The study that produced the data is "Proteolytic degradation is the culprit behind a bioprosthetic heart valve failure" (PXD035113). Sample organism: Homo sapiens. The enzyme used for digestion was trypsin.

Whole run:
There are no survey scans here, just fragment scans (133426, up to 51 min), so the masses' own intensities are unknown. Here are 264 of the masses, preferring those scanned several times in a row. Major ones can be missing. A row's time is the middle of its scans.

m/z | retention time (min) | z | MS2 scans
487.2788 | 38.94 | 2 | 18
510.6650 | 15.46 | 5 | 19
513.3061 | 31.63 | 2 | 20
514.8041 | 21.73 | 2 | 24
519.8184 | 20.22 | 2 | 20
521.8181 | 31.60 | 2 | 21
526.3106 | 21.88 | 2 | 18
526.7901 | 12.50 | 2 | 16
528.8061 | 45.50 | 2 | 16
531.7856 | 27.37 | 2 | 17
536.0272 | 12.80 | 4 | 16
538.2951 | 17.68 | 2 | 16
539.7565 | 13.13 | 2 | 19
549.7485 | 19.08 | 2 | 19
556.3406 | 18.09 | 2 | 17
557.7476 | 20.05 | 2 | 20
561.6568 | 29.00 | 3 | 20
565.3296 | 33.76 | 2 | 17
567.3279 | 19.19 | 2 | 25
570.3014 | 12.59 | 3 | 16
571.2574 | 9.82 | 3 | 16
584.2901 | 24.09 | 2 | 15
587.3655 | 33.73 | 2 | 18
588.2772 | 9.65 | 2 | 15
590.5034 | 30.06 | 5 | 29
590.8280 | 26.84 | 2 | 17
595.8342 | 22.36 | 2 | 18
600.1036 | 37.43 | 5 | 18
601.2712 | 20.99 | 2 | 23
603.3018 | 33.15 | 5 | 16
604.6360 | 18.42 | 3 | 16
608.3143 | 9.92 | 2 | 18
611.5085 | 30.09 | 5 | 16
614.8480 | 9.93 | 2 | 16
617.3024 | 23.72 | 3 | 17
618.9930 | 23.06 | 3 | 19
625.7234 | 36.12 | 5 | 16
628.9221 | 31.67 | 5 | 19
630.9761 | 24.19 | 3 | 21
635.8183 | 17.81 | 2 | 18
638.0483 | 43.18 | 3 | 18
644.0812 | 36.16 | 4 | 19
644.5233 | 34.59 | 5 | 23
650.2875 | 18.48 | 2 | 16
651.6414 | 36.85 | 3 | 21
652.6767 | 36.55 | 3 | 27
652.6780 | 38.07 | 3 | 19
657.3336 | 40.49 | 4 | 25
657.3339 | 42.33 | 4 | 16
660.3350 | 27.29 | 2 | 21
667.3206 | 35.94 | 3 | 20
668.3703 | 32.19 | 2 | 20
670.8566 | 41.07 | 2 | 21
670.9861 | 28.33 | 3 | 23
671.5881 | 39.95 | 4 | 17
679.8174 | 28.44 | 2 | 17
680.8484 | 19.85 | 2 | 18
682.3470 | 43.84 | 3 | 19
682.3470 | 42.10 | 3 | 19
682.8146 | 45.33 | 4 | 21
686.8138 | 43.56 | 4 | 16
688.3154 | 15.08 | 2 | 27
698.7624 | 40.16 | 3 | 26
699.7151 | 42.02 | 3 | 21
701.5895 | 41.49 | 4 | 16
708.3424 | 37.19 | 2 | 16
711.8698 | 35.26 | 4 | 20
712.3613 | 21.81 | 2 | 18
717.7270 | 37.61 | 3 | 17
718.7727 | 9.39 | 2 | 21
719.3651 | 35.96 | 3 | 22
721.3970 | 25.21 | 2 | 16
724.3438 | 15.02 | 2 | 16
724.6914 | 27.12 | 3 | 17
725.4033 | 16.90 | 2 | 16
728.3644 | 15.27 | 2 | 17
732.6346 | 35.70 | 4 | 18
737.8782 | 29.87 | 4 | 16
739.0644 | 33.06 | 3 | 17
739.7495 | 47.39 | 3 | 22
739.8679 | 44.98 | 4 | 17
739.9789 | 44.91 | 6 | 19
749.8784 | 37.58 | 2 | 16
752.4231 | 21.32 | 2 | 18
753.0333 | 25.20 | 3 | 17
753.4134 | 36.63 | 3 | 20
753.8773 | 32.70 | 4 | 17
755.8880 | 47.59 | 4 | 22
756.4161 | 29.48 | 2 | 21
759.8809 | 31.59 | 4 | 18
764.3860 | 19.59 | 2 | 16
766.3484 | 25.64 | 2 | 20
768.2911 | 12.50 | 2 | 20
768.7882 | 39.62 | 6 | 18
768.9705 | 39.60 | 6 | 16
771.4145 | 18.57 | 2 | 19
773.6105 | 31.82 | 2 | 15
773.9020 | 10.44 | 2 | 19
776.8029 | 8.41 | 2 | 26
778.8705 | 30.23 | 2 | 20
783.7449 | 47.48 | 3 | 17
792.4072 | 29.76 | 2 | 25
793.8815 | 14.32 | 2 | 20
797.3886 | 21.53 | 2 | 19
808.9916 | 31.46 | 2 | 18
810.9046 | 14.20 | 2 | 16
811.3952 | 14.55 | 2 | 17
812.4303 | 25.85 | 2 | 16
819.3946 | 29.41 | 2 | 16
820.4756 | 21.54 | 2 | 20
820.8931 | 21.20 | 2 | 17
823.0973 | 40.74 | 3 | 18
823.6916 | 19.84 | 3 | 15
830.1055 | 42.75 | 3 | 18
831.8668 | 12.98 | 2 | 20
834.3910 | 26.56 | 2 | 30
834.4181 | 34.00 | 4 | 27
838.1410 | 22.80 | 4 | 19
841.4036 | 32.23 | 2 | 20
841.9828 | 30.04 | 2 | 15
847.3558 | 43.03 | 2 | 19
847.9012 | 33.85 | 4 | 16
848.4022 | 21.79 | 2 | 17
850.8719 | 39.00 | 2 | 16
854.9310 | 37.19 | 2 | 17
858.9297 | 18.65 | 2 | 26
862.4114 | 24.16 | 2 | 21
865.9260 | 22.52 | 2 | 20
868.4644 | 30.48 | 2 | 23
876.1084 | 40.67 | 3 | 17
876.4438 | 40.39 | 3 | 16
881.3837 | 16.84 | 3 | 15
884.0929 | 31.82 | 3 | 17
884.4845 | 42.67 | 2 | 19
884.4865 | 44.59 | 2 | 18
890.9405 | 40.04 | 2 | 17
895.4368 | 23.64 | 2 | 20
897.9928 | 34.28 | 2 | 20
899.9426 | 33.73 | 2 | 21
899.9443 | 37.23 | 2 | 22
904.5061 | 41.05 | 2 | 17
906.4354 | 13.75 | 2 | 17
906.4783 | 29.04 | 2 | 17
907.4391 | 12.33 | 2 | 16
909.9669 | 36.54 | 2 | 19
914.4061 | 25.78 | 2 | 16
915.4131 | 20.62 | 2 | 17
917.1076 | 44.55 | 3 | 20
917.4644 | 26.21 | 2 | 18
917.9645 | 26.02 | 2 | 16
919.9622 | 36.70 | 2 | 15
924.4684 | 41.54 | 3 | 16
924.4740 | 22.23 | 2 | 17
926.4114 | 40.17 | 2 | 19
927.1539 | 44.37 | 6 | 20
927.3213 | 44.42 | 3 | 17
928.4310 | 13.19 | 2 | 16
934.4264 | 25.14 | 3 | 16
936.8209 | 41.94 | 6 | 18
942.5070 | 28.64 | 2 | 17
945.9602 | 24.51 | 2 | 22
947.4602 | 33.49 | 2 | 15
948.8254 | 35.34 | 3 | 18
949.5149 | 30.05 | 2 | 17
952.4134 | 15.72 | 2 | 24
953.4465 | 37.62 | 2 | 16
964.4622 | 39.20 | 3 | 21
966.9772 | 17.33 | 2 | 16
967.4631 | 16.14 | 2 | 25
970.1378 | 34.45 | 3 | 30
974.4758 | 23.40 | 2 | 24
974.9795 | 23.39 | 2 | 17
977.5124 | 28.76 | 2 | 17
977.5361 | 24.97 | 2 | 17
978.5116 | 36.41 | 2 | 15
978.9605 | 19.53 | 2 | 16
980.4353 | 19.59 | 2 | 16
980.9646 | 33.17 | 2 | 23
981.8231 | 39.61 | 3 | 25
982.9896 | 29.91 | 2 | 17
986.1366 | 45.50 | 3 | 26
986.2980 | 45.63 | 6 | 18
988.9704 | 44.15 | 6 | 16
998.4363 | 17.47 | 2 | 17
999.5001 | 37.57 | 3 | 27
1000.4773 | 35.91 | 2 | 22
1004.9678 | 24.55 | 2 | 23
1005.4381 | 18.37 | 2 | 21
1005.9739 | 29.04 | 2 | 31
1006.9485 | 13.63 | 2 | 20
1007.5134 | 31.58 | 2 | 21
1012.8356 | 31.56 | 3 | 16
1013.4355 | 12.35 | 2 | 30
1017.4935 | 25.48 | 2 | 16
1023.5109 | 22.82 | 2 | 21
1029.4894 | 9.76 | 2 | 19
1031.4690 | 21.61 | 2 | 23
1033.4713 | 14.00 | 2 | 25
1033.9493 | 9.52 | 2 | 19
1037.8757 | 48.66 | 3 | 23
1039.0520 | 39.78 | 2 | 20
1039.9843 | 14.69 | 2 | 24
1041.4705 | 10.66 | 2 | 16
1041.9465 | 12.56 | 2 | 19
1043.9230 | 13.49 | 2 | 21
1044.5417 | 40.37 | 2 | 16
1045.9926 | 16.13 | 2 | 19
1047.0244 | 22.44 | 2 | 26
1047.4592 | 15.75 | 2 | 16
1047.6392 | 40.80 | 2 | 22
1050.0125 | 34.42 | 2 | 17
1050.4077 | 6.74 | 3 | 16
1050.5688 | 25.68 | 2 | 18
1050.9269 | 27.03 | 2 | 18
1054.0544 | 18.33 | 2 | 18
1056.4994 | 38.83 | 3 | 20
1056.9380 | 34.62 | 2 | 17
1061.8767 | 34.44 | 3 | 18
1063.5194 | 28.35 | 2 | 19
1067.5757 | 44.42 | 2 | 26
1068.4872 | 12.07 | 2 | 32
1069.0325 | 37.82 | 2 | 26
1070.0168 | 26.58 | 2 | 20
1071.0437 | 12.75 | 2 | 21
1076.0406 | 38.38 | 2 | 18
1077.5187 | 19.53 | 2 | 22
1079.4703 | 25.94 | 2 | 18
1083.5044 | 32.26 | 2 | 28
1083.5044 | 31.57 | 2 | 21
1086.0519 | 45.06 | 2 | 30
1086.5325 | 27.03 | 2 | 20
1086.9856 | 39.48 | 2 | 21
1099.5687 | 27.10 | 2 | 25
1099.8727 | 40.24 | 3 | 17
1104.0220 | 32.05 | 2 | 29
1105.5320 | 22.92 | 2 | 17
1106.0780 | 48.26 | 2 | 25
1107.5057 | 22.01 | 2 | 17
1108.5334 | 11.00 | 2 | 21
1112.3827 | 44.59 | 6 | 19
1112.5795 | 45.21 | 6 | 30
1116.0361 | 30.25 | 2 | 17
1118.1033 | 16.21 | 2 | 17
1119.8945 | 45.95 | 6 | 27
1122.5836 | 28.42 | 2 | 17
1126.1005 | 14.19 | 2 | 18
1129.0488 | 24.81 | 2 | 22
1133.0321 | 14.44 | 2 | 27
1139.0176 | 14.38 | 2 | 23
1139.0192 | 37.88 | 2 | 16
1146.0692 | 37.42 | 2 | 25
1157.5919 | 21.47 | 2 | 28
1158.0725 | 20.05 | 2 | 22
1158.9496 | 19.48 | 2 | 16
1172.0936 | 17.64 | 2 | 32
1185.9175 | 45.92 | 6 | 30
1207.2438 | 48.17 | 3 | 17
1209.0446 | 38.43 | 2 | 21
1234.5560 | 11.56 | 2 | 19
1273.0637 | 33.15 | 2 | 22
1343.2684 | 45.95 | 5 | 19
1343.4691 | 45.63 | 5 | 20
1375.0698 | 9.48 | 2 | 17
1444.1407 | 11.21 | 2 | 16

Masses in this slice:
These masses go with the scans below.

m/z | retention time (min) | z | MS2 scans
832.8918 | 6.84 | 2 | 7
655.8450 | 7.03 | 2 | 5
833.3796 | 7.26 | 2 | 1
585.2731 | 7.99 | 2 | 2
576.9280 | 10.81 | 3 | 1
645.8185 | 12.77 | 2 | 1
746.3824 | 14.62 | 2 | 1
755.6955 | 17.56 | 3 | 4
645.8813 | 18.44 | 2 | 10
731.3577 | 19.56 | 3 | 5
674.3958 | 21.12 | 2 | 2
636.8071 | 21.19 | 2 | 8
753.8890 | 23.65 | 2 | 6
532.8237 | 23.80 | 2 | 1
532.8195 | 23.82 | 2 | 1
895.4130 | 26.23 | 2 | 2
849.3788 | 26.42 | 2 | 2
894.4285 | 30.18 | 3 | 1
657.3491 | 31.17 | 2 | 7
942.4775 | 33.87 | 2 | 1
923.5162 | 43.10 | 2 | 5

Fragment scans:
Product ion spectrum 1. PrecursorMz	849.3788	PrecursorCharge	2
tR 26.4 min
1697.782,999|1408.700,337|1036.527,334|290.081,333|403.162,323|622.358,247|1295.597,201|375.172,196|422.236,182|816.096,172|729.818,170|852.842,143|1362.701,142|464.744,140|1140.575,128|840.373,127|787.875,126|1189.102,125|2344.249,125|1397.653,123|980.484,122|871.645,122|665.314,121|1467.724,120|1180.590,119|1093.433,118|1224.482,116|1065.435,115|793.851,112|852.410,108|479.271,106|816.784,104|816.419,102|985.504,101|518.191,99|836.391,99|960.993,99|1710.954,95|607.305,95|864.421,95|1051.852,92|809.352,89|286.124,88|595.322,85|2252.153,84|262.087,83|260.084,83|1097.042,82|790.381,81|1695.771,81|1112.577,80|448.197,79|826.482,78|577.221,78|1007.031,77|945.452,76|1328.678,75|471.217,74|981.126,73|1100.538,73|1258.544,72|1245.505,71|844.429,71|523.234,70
Peptide: C[+57.0215]EIDGSGNGWTVFQK
Reliability: 75%
Fragment ions: y_3 422.236; y_5 622.358; y_9 1036.527; y_11 1180.590; y_12 1295.597; y_13 1408.700; b_2 290.081; b_3 403.162; b_4 518.191; a_2 262.087; a_3 375.172; precursor-H2O++ 840.373

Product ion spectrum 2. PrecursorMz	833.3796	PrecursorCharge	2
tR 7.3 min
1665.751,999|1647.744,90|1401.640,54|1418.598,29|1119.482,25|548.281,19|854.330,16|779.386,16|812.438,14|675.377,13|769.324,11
Peptide: TYTC[+57.0215]NVDHKPSN[+0.9840]TK
Reliability: 85%
Fragment ions: y_6 675.377; y_7 812.438; y_12 1401.640; b_7 854.330; b_9 1119.482; b_12 1418.598; precursor 1665.751

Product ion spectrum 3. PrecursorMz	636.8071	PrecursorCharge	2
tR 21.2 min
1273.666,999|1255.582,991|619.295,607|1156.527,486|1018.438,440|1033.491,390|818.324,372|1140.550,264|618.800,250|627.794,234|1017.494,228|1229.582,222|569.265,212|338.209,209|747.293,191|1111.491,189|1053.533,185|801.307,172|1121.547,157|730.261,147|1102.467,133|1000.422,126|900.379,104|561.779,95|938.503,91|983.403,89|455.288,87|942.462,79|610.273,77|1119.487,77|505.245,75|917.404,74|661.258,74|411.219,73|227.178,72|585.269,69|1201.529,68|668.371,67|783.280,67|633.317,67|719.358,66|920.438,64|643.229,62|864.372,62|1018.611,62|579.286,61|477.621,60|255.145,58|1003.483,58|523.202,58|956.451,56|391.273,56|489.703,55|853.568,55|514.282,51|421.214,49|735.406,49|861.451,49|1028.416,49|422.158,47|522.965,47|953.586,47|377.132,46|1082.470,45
Peptide: VKYSGSKTDSSN
Reliability: 90%
Fragment ions: y_4 422.158; y_5 523.202; b_10 1053.533; b_11 1140.550; y_9-H2O 864.372; y_10-NH3 1028.416; y_11-NH3 1156.527; b_11-H2O++ 561.779; precursor-H2O++ 627.794

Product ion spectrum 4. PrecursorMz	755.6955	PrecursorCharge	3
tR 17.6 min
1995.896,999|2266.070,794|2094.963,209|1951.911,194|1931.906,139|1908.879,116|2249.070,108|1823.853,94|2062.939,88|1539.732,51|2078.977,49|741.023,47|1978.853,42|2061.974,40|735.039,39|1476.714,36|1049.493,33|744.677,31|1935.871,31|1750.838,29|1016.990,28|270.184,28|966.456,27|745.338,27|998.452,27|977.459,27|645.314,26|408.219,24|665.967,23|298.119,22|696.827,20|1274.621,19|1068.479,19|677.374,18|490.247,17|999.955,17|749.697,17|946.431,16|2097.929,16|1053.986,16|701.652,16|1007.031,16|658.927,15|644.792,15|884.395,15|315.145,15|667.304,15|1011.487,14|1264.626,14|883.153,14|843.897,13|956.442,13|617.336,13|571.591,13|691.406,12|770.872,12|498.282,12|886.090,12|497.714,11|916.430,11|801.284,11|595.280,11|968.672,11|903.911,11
Peptide: none found

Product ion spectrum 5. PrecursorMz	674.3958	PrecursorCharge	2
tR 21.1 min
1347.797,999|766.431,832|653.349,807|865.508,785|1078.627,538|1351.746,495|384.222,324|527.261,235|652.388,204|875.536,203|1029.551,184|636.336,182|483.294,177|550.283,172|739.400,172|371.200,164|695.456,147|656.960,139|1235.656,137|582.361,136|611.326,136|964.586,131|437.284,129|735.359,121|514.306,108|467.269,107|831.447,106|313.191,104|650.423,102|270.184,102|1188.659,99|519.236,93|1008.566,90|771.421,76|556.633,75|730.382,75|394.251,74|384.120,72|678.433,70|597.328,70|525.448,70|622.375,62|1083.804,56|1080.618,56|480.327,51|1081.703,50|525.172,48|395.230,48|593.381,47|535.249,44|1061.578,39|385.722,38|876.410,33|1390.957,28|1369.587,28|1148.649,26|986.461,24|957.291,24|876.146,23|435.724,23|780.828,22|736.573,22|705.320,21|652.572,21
Peptide: unassigned

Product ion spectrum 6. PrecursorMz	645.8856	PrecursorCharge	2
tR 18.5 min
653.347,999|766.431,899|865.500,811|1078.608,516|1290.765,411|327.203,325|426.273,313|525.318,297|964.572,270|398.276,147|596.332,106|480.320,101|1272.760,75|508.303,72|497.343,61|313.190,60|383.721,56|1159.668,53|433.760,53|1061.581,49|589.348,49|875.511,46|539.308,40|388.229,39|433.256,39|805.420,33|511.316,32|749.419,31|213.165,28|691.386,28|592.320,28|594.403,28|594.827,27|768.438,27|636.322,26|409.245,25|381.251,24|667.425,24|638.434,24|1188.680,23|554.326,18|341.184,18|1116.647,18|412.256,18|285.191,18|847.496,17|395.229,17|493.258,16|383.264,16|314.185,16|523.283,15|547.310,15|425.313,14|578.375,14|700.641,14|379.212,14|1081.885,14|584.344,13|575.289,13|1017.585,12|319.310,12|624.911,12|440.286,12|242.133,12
Peptide: LVNVVLGAHNVR
Reliability: 99%
Fragment ions: y_3 388.229; y_5 596.332; y_6 653.347; y_7 766.431; y_7++ 383.721; y_8 865.500; y_8++ 433.256; y_9 964.572; y_10 1078.608; y_11++ 589.348; b_3 327.203; b_4 426.273; b_6 638.434; b_10 1017.585; b_11 1116.647; y_6-NH3 636.322; y_7-NH3 749.419; y_10-NH3 1061.581; b_4-NH3 409.245; b_5-NH3 508.303; a_4 398.276; precursor 1290.765; int VNV 313.190; int LGAH 379.212; int VNVV 412.256

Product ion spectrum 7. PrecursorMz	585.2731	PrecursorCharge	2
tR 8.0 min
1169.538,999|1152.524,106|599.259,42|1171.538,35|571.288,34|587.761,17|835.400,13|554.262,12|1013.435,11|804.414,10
Peptide: RAEVDTYC[+57.0215]R
Reliability: 90%
Fragment ions: y_4 599.259; y_8 1013.435; b_5 571.288; b_7 835.400; b_5-NH3 554.262; precursor 1169.538

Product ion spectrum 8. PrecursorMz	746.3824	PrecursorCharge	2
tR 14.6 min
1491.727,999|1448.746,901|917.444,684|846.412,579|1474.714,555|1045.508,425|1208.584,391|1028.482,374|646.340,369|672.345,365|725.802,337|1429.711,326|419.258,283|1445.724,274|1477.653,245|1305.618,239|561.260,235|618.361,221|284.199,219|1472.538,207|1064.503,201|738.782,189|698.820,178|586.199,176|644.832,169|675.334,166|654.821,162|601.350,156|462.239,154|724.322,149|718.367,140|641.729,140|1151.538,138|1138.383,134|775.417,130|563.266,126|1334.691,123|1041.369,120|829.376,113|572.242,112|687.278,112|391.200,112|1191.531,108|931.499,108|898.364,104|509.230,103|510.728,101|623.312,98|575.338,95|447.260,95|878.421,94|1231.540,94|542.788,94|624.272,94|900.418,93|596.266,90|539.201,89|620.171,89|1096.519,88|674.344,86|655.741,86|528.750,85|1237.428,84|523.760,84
Peptide: LAVYQAGAR[+0.9840]EGAER
Reliability: 40%
Fragment ions: y_5 561.260; y_8 846.412; y_9 917.444; y_10 1045.508; y_11 1208.584; b_3 284.199; b_4 447.260; b_9 931.499; y_8-NH3 829.376; y_9-NH3 900.418; y_10-NH3 1028.482; y_11-NH3 1191.531; y_11-NH3++ 596.266; int VYQ 391.200; int AVYQ 462.239

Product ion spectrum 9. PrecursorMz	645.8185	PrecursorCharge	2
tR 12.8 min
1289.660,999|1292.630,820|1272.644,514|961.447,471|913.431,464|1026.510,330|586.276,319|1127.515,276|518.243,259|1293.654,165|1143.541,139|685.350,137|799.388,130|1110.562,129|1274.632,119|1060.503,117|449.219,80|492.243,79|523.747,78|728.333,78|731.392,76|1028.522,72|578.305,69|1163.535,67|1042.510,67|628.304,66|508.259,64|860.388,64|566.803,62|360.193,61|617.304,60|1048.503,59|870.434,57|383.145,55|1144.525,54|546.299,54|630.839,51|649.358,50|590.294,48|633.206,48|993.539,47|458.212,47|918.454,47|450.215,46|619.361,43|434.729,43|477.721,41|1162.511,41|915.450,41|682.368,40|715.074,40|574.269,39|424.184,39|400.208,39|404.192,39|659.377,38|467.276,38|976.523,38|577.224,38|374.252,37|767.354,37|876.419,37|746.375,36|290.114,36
Peptide: YTLNNVHAC[+57.0215]AK
Reliability: 99%
Fragment ions: y_4 449.219; y_5 586.276; y_6 685.350; y_7 799.388; y_8 913.431; y_9 1026.510; b_4 492.243; b_10 1144.525; b_3-H2O 360.193; b_10-NH3 1127.515

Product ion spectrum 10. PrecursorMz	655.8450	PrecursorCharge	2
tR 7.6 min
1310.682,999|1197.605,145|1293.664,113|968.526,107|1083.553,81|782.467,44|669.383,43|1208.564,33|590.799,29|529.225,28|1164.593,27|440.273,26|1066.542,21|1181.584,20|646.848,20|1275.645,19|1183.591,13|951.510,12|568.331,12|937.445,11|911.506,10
Peptide: LNN[+0.9840]GEITQHRK
Reliability: 99%
Fragment ions: y_3 440.273; y_4 568.331; y_5 669.383; y_6 782.467; y_7 911.506; y_8 968.526; y_9 1083.553; y_10 1197.605; b_5 529.225; y_8-NH3 951.510; precursor 1310.682

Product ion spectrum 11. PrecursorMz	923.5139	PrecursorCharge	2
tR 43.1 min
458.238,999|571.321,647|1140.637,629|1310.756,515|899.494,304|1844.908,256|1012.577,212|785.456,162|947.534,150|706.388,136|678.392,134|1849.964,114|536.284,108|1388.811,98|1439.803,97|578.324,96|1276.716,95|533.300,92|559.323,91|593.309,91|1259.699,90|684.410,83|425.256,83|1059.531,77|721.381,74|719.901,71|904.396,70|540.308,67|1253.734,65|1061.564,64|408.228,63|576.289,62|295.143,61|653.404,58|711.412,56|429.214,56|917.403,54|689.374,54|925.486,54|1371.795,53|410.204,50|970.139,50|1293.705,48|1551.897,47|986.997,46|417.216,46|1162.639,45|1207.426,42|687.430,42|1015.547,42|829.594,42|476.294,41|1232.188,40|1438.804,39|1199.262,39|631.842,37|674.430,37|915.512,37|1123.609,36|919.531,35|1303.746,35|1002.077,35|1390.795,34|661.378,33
Peptide: FFLQGIQLNTILPDAR
Reliability: 99%
Fragment ions: y_4 458.238; y_5 571.321; y_6 684.410; y_7 785.456; y_8 899.494; y_9 1012.577; y_10 1140.637; y_11 1253.734; y_12 1310.756; y_13 1438.804; y_13++ 719.901; y_14 1551.897; b_2 295.143; b_3 408.228; b_4 536.284; b_5 593.309; b_6 706.388; b_8 947.534; b_9 1061.564; b_10 1162.639; b_12 1388.811; y_10-NH3 1123.609; y_12-NH3 1293.705; b_5-NH3 576.289; b_6-NH3 689.374

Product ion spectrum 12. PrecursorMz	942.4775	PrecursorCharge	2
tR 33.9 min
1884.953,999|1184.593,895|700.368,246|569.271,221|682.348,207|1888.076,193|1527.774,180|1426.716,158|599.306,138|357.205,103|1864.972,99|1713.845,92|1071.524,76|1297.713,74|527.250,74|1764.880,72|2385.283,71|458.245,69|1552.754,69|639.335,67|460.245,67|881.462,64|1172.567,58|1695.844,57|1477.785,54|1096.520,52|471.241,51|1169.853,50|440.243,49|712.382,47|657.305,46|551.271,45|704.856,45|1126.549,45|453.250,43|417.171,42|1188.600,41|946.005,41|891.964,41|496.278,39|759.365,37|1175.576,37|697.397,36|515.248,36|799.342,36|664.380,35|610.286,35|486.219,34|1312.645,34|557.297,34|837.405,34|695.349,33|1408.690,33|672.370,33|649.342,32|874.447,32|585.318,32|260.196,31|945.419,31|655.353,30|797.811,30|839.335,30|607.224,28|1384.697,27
Peptide: GIWTELPMC[+57.0215]VATHQLK
Reliability: 90%
Fragment ions: y_2 260.196; y_6 697.397; y_10 1184.593; y_11++ 649.342; y_12 1426.716; y_13 1527.774; y_14 1713.845; b_4 458.245; b_6 700.368; y_12-H2O 1408.690; y_12-H2O++ 704.856; y_14-H2O 1695.844; b_5-H2O 569.271; b_6-H2O 682.348; a_6 672.370

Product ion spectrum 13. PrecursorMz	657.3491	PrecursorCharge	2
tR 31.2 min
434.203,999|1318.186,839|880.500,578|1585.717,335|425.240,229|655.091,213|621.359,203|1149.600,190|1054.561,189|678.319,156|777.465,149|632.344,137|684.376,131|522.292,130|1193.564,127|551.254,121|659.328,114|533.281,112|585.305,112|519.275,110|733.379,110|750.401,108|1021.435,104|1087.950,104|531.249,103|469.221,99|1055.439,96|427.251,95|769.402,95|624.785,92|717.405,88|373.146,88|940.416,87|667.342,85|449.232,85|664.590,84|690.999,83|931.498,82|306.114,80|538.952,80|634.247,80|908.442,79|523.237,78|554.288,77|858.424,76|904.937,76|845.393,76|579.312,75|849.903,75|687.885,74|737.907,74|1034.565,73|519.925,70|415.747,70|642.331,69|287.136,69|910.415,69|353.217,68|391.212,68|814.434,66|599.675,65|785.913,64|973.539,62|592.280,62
Peptide: MKPVPDLVPGNF
Reliability: 65%
Fragment ions: y_4 434.203; y_5 533.281; y_8 858.424; y_10 1054.561; b_7++ 391.212; b_8 880.500; b_10 1034.565; int VPDL 425.240; int PVPDL 522.292; int PDLVPG 579.312; int PVPDLV 621.359

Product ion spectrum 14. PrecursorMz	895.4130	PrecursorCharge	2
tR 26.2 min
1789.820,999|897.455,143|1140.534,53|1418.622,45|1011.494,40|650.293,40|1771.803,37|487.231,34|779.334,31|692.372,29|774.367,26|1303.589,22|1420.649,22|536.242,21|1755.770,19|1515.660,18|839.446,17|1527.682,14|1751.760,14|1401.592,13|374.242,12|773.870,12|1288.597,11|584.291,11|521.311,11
Peptide: GWKDYEN[+0.9840]GFGNFVQK
Reliability: 40%
Fragment ions: y_3 374.242; y_4 521.311; y_6 692.372; y_7 839.446; y_9 1011.494; y_10 1140.534; y_11 1303.589; y_12 1418.622; y_13++ 773.870; b_4 487.231; b_5 650.293; b_6 779.334; b_13 1515.660; y_12-NH3 1401.592; precursor 1789.820

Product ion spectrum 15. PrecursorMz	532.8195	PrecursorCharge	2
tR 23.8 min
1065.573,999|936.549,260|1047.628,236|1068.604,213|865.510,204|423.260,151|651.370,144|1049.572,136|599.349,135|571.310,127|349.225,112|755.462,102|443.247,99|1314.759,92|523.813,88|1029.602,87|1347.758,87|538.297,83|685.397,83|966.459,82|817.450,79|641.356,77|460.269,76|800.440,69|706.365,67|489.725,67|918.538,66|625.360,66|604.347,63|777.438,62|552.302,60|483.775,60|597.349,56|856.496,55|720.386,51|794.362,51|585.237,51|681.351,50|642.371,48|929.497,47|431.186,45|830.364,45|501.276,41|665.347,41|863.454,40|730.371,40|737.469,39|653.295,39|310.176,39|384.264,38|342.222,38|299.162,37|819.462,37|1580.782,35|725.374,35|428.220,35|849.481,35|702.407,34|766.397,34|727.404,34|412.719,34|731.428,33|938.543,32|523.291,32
Peptide: KATLLDIYK
Reliability: 99%
Fragment ions: y_2 310.176; y_3 423.260; y_4 538.297; y_5 651.370; y_7 865.510; y_8 936.549; b_6 642.371; b_7 755.462; b_8 918.538; y_8-NH3++ 460.269; b_6-NH3 625.360; b_7-H2O 737.469; precursor-H2O++ 523.813; int TLLD 443.247

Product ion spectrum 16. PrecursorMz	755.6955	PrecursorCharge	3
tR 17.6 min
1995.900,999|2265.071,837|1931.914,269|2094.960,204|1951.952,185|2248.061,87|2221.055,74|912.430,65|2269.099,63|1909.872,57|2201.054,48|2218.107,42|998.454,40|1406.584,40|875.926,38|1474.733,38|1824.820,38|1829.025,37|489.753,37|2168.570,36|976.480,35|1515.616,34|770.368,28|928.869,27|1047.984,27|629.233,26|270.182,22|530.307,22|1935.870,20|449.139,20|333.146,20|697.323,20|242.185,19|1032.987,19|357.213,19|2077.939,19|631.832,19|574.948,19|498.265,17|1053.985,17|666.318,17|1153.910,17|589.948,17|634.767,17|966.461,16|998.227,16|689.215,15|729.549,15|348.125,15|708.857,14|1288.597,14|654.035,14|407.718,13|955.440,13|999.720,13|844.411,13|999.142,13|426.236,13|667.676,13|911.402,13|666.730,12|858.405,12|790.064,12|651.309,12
Peptide: [+57.0215]-IVSSAM[+15.9949]EPDREYHFGQAVR
Reliability: 35%
Fragment ions: y_5 530.307; y_7++ 407.718; y_10++ 631.832; y_12 1474.733; y_17 1995.900; y_17++ 998.454; y_18 2094.960; y_18++ 1047.984; b_2 270.182; b_3 357.213; b_11 1288.597; y_17-CH4SO 1931.914; y_17-CH4SO++ 966.461; y_18-NH3 2077.939; b_4-H2O 426.236; a_2 242.185; precursor 2265.071; int AM[+15.9949]E 348.125

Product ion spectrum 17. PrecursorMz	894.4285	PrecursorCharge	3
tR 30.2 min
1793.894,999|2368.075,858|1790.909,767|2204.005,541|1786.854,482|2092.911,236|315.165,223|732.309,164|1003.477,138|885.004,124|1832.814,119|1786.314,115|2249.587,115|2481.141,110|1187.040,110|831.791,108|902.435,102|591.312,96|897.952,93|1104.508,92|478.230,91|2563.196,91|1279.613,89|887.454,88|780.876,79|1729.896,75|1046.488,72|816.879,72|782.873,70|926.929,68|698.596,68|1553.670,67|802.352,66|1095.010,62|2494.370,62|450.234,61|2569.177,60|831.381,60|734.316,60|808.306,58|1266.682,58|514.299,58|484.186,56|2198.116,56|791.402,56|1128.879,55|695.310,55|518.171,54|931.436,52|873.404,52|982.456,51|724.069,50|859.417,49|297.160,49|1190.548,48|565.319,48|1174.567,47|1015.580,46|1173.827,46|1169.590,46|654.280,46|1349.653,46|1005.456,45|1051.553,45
Peptide: NTLYLNM[+15.9949]NSLRPEDTAVYYC[+57.0215]AR with an M+1 precursor
Reliability: 25%
Alternative assignments: NSLYLQMNSLRAE[+57.0215]DTALYYC[+57.0215]AK, 20%
The fragments do not clearly separate these candidates.
Fragment ions (top candidate): y_5 732.309; y_6 831.381; y_7 902.435; y_8 1003.477; y_18++ 1095.010; b_16-NH3 1832.814

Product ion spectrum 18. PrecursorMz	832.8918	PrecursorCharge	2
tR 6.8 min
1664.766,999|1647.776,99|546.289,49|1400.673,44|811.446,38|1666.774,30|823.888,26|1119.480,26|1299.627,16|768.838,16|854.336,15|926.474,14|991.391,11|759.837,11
Against scan 2, the neutral mass is about 0.98 Da lighter. Recurring here: scan 2's b_7 and b_9. Shifted by that mass: scan 2's y_7 to 811.446, y_12 to 1400.673.
Peptide: TYTC[+57.0215]NVDHKPSNTK
Reliability: 99%
Fragment ions: y_5 546.289; y_7 811.446; y_8 926.474; y_11 1299.627; y_12 1400.673; b_7 854.336; b_8 991.391; b_9 1119.480; b_13++ 759.837; precursor-H2O++ 823.888; precursor 1664.766

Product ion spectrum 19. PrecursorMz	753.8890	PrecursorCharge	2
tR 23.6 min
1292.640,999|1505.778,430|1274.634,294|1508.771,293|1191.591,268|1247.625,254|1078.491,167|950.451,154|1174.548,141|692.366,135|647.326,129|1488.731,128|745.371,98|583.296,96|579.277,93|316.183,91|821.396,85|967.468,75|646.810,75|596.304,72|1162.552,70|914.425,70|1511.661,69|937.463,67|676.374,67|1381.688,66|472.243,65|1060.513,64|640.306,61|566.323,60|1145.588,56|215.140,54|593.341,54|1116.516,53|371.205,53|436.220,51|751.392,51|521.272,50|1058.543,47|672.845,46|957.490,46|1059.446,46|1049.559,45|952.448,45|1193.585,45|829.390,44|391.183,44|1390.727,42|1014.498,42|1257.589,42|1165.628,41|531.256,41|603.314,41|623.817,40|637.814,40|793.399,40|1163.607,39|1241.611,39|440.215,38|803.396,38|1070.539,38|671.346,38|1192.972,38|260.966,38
Peptide: AYKSELEEQLTPV
Reliability: 99%
Fragment ions: y_2 215.140; y_3 316.183; b_5 579.277; b_6 692.366; b_7 821.396; b_8 950.451; b_9 1078.491; b_10 1191.591; b_10++ 596.304; b_11 1292.640; b_11++ 646.810; b_7-H2O 803.396; b_9-H2O 1060.513; b_10-NH3 1174.548; b_11-H2O 1274.634; b_11-H2O++ 637.814; precursor-NH3++ 745.371; int EQLT 472.243

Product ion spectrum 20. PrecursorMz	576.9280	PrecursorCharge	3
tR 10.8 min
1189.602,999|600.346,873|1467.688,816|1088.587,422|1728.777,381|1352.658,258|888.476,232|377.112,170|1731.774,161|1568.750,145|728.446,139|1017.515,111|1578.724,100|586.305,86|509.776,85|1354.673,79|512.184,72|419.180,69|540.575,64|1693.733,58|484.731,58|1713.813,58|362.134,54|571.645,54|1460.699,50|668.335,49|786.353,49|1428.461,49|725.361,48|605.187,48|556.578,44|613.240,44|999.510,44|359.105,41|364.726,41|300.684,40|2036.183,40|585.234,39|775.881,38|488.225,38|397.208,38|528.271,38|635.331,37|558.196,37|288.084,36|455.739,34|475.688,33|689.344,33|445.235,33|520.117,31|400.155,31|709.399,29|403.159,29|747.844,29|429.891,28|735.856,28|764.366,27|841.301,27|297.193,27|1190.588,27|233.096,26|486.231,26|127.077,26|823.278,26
Peptide: C[+57.0215]TDYTAEC[+57.0215]KPQVTR
Reliability: 99%
Fragment ions: y_5 600.346; y_6 728.446; y_6++ 364.726; y_7 888.476; y_8 1017.515; y_10 1189.602; y_11 1352.658; y_12 1467.688; y_13 1568.750; b_3 377.112; b_7 841.301; y_8-H2O 999.510; y_10-H2O++ 586.305; y_11-NH3++ 668.335; y_13-H2O++ 775.881; b_3-H2O 359.105; b_7-H2O 823.278; precursor 1728.777

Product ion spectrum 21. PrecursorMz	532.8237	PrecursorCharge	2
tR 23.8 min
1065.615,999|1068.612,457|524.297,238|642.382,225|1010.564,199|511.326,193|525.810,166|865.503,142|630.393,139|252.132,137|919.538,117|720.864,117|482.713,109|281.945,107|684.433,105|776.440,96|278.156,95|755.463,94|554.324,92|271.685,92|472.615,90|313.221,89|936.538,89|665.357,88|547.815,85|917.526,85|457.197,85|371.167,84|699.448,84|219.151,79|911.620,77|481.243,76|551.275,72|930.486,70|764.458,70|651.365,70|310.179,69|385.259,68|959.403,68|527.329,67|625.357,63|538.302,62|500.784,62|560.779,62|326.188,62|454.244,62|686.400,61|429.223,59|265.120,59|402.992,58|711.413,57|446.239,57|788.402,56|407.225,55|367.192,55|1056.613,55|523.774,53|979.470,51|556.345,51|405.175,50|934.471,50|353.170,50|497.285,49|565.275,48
Same precursor as scan 15 and at about the same time. The peaks in common include that scan's b_6, b_7, y_2, y_5, y_7 and y_8.
Peptide: KATLLDIYK
Reliability: 90%
Fragment ions: y_2 310.179; y_5 651.365; y_5++ 326.188; y_6 764.458; y_7 865.503; y_8 936.538; b_6 642.382; b_7 755.463; b_6-NH3 625.357

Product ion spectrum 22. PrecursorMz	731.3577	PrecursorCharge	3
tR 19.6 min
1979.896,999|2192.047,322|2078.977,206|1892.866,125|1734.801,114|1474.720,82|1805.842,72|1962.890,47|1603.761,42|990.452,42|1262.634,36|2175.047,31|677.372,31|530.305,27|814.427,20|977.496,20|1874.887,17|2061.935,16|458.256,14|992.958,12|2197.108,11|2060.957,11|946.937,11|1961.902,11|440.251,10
Peptide: IVSSAMEPDREYHFGQAVR
Reliability: 99%
Fragment ions: y_5 530.305; y_6 677.372; y_7 814.427; y_8 977.496; y_10 1262.634; y_12 1474.720; y_13 1603.761; y_14 1734.801; y_15 1805.842; y_16 1892.866; y_16++ 946.937; y_17 1979.896; y_17++ 990.452; y_18 2078.977; b_5 458.256; y_17-H2O 1961.902; y_17-NH3 1962.890; y_18-H2O 2060.957; y_18-NH3 2061.935; b_5-H2O 440.251; precursor 2192.047

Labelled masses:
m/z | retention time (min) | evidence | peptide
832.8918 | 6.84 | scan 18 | TYTC[+57.0215]NVDHKPSNTK
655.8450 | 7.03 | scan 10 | LNN[+0.9840]GEITQHRK
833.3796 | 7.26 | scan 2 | TYTC[+57.0215]NVDHKPSN[+0.9840]TK
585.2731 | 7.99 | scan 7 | RAEVDTYC[+57.0215]R
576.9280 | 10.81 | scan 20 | C[+57.0215]TDYTAEC[+57.0215]KPQVTR
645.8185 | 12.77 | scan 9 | YTLNNVHAC[+57.0215]AK
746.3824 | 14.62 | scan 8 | LAVYQAGAR[+0.9840]EGAER (only a guess)
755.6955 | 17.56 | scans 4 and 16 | [+57.0215]-IVSSAM[+15.9949]EPDREYHFGQAVR (only a guess)
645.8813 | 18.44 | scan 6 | LVNVVLGAHNVR
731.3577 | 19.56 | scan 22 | IVSSAMEPDREYHFGQAVR
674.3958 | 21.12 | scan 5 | unknown
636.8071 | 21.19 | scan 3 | VKYSGSKTDSSN
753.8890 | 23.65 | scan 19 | AYKSELEEQLTPV
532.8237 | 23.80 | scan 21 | KATLLDIYK
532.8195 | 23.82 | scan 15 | KATLLDIYK
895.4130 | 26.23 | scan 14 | GWKDYEN[+0.9840]GFGNFVQK (only a guess)
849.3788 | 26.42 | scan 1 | C[+57.0215]EIDGSGNGWTVFQK (uncertain)
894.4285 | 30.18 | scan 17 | NTLYLNM[+15.9949]NSLRPEDTAVYYC[+57.0215]AR with an M+1 precursor (only a guess)
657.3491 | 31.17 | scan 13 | MKPVPDLVPGNF (uncertain)
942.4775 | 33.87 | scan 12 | GIWTELPMC[+57.0215]VATHQLK
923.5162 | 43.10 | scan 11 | FFLQGIQLNTILPDAR